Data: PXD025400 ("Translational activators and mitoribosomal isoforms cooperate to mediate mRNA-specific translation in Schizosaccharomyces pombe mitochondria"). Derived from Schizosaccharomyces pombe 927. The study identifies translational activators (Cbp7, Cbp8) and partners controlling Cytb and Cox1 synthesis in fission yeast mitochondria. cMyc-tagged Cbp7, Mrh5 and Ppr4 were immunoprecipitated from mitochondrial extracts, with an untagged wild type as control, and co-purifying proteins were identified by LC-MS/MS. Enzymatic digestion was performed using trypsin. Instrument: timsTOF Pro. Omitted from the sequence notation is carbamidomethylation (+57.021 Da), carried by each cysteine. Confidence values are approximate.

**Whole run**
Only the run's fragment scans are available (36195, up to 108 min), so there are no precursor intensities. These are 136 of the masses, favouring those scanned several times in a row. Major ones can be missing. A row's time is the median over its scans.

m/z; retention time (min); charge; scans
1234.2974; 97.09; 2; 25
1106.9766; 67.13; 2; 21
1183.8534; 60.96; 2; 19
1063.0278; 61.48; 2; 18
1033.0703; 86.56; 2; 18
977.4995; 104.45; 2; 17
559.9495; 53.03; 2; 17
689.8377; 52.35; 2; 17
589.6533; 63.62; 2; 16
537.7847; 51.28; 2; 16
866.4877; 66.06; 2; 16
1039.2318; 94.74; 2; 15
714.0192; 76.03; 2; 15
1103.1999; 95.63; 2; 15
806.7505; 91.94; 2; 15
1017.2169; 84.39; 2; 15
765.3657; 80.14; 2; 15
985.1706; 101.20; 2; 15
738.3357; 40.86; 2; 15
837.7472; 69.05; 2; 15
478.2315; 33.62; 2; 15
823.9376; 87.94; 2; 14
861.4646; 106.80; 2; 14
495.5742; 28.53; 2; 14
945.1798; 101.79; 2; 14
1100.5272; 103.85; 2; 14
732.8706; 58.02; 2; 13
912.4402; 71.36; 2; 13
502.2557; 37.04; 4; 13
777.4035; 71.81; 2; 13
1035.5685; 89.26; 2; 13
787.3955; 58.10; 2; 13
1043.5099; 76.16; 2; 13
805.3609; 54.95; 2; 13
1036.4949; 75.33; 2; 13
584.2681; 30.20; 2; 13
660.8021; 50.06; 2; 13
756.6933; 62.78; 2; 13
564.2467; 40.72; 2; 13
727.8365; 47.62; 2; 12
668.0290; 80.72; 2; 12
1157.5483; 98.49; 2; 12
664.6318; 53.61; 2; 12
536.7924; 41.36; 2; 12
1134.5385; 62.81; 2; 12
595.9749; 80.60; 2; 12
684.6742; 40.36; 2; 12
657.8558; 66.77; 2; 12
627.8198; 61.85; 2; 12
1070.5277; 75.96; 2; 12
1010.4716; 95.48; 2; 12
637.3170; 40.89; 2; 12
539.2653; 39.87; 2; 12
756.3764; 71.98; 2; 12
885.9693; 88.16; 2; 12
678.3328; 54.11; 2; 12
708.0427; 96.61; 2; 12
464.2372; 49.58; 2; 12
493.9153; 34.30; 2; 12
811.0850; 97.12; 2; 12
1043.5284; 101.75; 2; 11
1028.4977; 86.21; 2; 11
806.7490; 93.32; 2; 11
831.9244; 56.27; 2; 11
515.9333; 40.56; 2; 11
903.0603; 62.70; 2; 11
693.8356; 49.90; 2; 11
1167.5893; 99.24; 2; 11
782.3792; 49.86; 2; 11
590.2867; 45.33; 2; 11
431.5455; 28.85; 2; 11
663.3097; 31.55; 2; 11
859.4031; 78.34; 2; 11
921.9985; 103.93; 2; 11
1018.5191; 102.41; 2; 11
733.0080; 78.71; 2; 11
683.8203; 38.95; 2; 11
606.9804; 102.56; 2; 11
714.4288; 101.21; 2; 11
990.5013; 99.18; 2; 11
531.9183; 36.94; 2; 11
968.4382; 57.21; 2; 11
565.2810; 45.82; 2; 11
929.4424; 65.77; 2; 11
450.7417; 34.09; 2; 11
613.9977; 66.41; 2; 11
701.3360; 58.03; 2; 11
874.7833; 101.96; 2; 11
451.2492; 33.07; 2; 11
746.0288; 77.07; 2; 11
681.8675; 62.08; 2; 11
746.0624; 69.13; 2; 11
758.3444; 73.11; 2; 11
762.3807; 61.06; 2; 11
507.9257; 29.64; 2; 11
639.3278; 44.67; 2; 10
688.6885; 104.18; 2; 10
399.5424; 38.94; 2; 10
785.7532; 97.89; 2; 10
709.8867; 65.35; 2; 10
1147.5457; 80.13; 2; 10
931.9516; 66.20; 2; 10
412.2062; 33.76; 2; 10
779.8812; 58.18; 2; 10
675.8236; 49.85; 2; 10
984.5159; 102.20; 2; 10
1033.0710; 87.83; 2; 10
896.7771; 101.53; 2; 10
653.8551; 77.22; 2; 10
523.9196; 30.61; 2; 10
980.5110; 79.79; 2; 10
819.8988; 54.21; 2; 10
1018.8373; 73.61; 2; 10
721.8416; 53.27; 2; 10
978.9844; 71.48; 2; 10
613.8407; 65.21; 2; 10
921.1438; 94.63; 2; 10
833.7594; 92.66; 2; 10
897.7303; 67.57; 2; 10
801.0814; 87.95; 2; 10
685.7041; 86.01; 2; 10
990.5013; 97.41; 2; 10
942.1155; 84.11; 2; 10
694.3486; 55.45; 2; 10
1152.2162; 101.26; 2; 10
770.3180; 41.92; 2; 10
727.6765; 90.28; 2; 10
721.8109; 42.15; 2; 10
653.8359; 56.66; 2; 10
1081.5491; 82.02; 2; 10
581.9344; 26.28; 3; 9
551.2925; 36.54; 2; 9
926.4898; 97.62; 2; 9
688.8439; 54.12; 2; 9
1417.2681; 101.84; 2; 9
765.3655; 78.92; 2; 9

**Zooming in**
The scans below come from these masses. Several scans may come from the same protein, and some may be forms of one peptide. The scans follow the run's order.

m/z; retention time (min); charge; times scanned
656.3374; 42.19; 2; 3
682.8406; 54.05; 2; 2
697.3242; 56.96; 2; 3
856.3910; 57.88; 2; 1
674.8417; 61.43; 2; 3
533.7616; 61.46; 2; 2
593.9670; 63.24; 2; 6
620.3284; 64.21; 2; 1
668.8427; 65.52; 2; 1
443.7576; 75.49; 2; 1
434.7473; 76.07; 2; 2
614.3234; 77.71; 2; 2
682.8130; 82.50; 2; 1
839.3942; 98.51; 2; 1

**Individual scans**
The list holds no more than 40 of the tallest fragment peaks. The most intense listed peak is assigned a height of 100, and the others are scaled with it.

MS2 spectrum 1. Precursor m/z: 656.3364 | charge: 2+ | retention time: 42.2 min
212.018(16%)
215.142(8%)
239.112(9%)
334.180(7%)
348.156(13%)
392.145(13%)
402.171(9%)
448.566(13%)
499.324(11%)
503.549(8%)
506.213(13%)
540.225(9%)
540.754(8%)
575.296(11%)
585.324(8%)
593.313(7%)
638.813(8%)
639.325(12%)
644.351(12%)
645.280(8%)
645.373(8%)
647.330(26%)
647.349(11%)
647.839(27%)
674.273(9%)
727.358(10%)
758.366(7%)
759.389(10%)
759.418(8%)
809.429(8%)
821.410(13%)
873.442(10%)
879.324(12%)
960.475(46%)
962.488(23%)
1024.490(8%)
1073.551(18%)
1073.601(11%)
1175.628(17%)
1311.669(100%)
Potential peptides:
1. HTISNDENLLR 0.99
Marked peaks: 1311.669 p+, 960.475 y8+, 647.330 p-H2O++, 1073.551 y9+, 759.389 y6+, 873.442 y7+, 239.112 b2+, 1024.490 b9+

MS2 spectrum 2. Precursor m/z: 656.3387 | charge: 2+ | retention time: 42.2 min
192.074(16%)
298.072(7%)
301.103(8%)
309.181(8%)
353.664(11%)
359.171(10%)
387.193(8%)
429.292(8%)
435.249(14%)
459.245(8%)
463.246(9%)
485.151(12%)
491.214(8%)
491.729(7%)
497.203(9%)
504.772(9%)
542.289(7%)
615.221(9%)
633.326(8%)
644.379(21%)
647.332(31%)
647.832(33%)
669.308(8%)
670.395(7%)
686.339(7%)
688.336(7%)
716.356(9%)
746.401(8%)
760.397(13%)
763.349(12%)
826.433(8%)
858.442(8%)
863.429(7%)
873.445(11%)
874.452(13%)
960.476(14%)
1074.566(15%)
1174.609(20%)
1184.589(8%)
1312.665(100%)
Potential peptides:
1. HTISNDENLLR 0.90
Marked peaks: 647.832 p-NH3++, 647.332 p-H2O++, 644.379 y5+, 1174.609 y10+, 960.476 y8+, 873.445 y7+

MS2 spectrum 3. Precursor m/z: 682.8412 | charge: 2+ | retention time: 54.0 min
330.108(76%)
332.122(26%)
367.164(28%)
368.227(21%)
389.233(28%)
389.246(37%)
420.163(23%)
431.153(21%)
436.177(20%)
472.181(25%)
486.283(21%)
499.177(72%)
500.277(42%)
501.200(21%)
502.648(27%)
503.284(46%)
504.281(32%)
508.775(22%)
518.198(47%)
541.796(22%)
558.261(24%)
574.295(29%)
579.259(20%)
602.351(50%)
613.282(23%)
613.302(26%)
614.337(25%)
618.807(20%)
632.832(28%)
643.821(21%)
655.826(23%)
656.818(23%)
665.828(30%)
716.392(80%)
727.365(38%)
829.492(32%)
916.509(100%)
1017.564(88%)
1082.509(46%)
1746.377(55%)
Potential peptides:
1. EAM[+15.9949]TSLNVNLEK 0.99
Marked peaks: 916.509 y8+, 1017.564 y9+, 716.392 y6+, 330.108 b3-H2O+, 602.351 y5+, 518.198 b5-H2O+, 503.284 y4+, 500.277 y9-H2O++, 389.246 y3+, 829.492 y7+, 574.295 y10-NH3++, 431.153 b4-H2O+

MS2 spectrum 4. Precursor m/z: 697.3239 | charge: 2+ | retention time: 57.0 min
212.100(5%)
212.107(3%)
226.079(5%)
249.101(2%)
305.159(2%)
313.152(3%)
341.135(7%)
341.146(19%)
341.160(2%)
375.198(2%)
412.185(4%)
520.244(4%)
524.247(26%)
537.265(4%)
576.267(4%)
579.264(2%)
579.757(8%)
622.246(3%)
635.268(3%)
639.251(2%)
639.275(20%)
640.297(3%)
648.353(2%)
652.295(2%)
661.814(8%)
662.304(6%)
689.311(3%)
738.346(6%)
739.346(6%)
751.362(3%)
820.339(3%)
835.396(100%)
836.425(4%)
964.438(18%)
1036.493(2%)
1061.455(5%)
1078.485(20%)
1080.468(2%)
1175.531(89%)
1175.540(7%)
Potential peptides:
1. AFPNEPVDYEGR 0.99
Marked peaks: 835.396 y7+, 1175.531 y10+, 524.247 y4+, 639.275 y5+, 1078.485 y9+, 341.146 int(PNE), 964.438 y8+, 661.814 y11++, 579.757 y10-NH3++, 738.346 y6+, 1061.455 y9-NH3+, 537.265 int(PNEPV), 622.246 y5-NH3+, 652.295 int(PNEPVD), 579.264 y10-H2O++

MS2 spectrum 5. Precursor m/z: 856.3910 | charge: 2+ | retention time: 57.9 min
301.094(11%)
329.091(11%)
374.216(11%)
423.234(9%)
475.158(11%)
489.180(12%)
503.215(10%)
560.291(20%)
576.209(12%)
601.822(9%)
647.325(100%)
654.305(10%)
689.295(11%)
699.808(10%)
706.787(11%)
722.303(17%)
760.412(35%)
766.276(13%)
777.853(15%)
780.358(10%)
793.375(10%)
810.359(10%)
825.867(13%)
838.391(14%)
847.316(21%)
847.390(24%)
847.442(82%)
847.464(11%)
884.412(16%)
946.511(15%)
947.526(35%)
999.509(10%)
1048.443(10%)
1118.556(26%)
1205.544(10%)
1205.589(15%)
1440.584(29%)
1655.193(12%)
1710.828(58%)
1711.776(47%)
Potential peptides:
1. GTCSTSGDVSISWQAR 0.99
Marked peaks: 647.325 y5+, 847.442 y7+, 1711.776 p+, 760.412 y6+, 1118.556 y10+, 847.390 p-H2O++, 847.316 b9-H2O+, 560.291 y4+, 1205.589 y11+, 946.511 y8+, 766.276 b8+, 576.209 b6-H2O+, 489.180 b5-H2O+, 301.094 b3-H2O+, 374.216 y3+

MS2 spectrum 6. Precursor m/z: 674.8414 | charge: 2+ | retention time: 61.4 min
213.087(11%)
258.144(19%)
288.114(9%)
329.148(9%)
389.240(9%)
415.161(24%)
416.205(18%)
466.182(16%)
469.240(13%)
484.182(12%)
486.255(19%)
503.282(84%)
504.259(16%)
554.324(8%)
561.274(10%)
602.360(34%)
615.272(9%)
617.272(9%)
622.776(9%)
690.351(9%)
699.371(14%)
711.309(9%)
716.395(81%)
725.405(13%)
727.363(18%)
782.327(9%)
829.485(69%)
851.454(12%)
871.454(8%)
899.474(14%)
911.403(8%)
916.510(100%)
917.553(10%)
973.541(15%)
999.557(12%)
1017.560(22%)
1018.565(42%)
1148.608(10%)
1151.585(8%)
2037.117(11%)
Compared with scan 3, the neutral mass is about 16.00 Da lighter. The peaks in common include that scan's y3+, y4+, y5+, y6+, y7+, y8+ and y9+.
Potential peptides:
1. EAMTSLNVNLEK 0.99
Marked peaks: 916.510 y8+, 503.282 y4+, 716.395 y6+, 829.485 y7+, 602.360 y5+, 415.161 b4-H2O+, 1017.560 y9+, 258.144 y2-H2O+, 486.255 y4-NH3+, 699.371 y6-NH3+, 899.474 y8-NH3+, 999.557 y9-H2O+, 1148.608 y10+, 615.272 b6-H2O+, 389.240 y3+

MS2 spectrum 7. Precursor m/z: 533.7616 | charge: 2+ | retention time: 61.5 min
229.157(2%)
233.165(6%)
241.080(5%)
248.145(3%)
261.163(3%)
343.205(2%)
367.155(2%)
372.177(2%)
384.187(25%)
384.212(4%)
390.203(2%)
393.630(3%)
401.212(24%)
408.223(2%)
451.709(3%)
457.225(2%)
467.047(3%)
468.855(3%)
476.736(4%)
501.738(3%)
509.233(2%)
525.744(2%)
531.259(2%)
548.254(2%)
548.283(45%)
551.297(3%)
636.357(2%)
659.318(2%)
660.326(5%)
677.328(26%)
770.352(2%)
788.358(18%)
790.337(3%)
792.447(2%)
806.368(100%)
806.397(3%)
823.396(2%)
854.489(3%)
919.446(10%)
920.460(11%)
Potential peptides:
1. FLEEFPER 0.99
Marked peaks: 806.368 y6+, 548.283 y4+, 677.328 y5+, 384.187 y3-NH3+, 401.212 y3+, 788.358 y6-H2O+, 919.446 y7+, 233.165 a2+, 451.709 y7-NH3++, 261.163 b2+, 390.203 b3+, 372.177 int(LEE), 531.259 y4-NH3+, 659.318 y5-H2O+

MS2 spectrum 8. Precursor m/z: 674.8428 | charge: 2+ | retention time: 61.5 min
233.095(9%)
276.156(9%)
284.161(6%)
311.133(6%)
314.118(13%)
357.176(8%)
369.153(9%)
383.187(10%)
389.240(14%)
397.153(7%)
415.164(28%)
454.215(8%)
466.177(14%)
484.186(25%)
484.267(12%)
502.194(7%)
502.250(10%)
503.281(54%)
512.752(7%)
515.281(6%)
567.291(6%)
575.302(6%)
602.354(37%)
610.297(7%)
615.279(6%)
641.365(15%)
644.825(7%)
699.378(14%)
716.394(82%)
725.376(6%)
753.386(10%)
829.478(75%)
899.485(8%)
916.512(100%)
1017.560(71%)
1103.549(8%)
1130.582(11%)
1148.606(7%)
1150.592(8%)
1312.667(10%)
The same precursor as scan 6 and at about the same time. Recurring here: scan 6's y3+, y4+, y5+, y6+, y7+, y8+, y9+ and y10+.
Potential peptides:
1. EAMTSLNVNLEK 0.99
Marked peaks: 916.512 y8+, 716.394 y6+, 829.478 y7+, 1017.560 y9+, 503.281 y4+, 602.354 y5+, 415.164 b4-H2O+, 389.240 y3+, 699.378 y6-NH3+, 314.118 b3-H2O+, 1130.582 y10-H2O+, 233.095 int(MT), 276.156 y2+, 357.176 int(NLE), 899.485 y8-NH3+, 502.194 b5-H2O+, 1148.606 y10+, 615.279 b6-H2O+

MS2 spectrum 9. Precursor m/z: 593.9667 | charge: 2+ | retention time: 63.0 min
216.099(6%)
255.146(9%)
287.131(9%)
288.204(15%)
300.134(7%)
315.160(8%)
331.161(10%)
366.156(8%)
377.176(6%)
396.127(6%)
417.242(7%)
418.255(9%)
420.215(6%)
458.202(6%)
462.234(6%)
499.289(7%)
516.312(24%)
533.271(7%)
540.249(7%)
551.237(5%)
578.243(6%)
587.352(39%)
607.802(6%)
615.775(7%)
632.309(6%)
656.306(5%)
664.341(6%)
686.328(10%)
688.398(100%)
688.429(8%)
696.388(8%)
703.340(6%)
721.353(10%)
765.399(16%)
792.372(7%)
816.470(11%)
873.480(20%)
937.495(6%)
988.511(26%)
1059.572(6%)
Potential peptides: unassigned

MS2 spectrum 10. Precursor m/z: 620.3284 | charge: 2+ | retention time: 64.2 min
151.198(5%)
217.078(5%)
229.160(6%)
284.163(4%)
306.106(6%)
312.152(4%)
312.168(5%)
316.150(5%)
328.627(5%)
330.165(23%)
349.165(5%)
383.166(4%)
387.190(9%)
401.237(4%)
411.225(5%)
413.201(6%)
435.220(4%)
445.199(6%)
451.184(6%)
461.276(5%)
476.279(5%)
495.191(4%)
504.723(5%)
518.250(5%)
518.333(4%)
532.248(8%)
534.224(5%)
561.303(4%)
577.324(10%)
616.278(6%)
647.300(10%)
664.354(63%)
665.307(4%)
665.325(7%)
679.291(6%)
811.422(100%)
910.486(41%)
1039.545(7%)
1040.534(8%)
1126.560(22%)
Potential peptides:
1. ISEVFSTDLTK 0.99
Marked peaks: 811.422 y7+, 664.354 y6+, 910.486 y8+, 330.165 b3+, 1126.560 y10+, 577.324 y5+, 1039.545 y9+, 451.184 int(FSTD), 316.150 int(SEV), 411.225 b4-H2O+, 476.279 y4+, 312.152 b3-H2O+

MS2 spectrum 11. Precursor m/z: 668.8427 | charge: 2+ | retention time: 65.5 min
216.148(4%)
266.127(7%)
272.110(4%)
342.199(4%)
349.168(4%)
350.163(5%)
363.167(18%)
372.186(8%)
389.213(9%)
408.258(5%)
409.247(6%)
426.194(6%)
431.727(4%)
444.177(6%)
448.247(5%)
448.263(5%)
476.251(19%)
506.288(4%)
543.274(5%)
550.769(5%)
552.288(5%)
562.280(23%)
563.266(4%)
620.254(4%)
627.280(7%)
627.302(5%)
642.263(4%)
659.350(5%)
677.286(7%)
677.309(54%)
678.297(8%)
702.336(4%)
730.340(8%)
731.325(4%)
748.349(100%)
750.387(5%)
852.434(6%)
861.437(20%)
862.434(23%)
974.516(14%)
Potential peptides: unidentified

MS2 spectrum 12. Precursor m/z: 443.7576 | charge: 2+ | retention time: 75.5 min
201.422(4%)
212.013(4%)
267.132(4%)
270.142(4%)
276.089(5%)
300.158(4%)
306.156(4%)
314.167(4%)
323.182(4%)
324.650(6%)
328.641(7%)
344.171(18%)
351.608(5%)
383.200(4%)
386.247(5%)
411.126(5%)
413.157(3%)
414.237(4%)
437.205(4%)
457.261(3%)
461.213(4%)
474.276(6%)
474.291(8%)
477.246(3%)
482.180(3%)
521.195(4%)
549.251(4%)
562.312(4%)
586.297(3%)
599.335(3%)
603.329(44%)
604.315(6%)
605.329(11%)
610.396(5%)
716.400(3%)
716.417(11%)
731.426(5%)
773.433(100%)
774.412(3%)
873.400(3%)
Potential peptides:
1. LGIELWR 0.98
Marked peaks: 773.433 y6+, 603.329 y4+, 344.171 y2-NH3+, 716.417 y5+, 474.276 y3+, 300.158 int(GIE), 457.261 y3-NH3+, 586.297 y4-NH3+

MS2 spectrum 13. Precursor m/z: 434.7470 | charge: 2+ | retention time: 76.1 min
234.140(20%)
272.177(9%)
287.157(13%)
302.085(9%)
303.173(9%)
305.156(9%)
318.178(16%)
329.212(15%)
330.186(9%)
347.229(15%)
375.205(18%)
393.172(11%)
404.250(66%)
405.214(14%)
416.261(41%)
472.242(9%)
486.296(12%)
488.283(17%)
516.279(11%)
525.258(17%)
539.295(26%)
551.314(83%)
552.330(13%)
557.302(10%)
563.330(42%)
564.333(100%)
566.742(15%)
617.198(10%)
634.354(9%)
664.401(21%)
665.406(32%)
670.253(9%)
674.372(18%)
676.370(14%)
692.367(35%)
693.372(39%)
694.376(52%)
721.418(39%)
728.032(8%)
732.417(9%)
Potential peptides:
1. FGLFGLSK 0.99
Marked peaks: 551.314 y5+, 404.250 y4+, 721.418 y7+, 664.401 y6+, 234.140 y2+, 318.178 b3+, 329.212 y3-H2O+, 347.229 y3+

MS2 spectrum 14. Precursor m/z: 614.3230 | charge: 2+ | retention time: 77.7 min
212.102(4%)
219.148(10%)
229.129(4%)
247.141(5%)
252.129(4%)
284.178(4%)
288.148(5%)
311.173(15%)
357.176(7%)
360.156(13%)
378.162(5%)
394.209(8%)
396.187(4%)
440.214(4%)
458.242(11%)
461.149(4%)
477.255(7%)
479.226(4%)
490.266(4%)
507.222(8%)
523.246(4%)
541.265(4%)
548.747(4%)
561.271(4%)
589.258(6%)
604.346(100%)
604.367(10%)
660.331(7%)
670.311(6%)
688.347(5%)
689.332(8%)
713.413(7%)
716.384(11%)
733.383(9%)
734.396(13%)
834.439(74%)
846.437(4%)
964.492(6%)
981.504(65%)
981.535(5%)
Potential peptides:
1. VFFTEPNVFK 0.90
Marked peaks: 604.346 y5+, 834.439 y7+, 981.504 y8+, 311.173 int(PNV), 360.156 int(FTE-H2O), 458.242 int(PNVF), 219.148 a2+, 733.383 y6+, 394.209 b3+, 477.255 b4-H2O+, 964.492 y8-NH3+, 378.162 int(FTE), 247.141 b2+, 490.266 y4-NH3+, 440.214 int(EPNV), 396.187 int(FFT), 212.102 int(PN)

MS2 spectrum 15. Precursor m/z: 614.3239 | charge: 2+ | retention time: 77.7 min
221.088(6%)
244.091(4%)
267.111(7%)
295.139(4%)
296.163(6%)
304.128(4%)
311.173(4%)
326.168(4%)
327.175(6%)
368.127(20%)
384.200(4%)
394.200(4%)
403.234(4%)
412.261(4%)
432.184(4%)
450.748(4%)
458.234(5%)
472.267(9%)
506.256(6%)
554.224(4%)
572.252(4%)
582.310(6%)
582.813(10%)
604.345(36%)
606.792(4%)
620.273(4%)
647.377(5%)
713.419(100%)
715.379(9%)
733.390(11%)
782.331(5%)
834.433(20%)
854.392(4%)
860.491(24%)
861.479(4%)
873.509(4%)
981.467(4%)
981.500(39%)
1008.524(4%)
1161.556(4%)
The same precursor as scan 14 and at about the same time. The peaks in common include scan 14's y5+, y6+, y7+ and y8+.
Potential peptides:
1. VFFTEPNVFK 0.90
Marked peaks: 981.500 y8+, 604.345 y5+, 834.433 y7+, 733.390 y6+, 715.379 y6-H2O+, 311.173 int(PNV)

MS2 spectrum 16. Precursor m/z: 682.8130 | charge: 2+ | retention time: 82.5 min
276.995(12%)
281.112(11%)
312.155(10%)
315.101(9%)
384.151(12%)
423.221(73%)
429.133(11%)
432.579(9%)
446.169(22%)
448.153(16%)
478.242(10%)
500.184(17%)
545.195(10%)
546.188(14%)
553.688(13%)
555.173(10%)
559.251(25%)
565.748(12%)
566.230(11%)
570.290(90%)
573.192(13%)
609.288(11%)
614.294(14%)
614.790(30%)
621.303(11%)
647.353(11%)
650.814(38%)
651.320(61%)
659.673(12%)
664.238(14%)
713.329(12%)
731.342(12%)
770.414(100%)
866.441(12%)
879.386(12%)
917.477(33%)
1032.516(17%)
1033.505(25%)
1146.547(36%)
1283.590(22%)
Potential peptides:
1. M[+15.9949]ANDFSIFFEK 0.99
Marked peaks: 770.414 y6+, 570.290 y4+, 423.221 y3+, 650.814 p-CH4SO++, 1146.547 y9+, 917.477 y7+, 1032.516 y8+, 448.153 b4+, 664.238 b6-H2O+, 384.151 b4-CH4SO+, 609.288 y10++

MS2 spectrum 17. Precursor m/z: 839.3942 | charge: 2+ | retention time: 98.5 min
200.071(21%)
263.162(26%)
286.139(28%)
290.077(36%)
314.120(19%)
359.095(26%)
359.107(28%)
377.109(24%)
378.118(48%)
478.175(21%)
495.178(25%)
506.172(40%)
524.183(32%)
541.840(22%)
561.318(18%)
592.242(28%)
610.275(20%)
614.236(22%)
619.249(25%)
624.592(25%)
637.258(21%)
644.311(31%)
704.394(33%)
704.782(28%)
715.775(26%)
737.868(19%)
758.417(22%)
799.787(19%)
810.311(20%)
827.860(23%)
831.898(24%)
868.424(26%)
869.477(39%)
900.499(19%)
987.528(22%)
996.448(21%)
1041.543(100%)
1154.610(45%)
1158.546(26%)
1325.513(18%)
Potential peptides:
1. CESFLGDILYM[+15.9949]VSK 0.90
Marked peaks: 1041.543 y9+, 1154.610 y10+, 506.172 b4-H2O+, 869.477 y7+, 290.077 b2+, 524.183 b4+, 359.107 b3-H2O+, 286.139 int(LGD), 619.249 b5-H2O+, 377.109 b3+, 637.258 b5+

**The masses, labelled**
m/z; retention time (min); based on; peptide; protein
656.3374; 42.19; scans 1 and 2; HTISNDENLLR; mvp1
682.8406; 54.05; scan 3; EAM[+15.9949]TSLNVNLEK; kex1
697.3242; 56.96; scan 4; AFPNEPVDYEGR; kex1
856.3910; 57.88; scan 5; GTCSTSGDVSISWQAR; mdm10
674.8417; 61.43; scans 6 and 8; EAMTSLNVNLEK; kex1
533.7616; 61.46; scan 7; FLEEFPER; kex1
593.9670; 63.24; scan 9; unknown; -
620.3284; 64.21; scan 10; ISEVFSTDLTK; mvp1
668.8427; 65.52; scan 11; unknown; -
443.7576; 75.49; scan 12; LGIELWR; mdm10
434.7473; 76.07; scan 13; FGLFGLSK; kex1
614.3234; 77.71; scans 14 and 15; VFFTEPNVFK; mvp1
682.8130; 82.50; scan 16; M[+15.9949]ANDFSIFFEK; kex1
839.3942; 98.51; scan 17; CESFLGDILYM[+15.9949]VSK; kex1

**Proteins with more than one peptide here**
- Scans 1, 2, 10, 14 and 15: 3 peptides of Sorting nexin mvp1 (mvp1, O14120). These scans cover residues 390-399, 548-558 and 561-571 of its 667 residues.
- Scans 3, 4, 6, 7, 8, 13, 16 and 17: 6 peptides of Pheromone-processing carboxypeptidase kex1 (kex1, O60123). These scans cover residues 33-44, 146-164, 259-272, 312-323 and 493-500 of its 510 residues.
- Scans 5 and 12: 2 peptides of Mitochondrial distribution and morphology protein 10 (mdm10, O13814). These scans cover residues 296-302 and 325-340 of its 370 residues.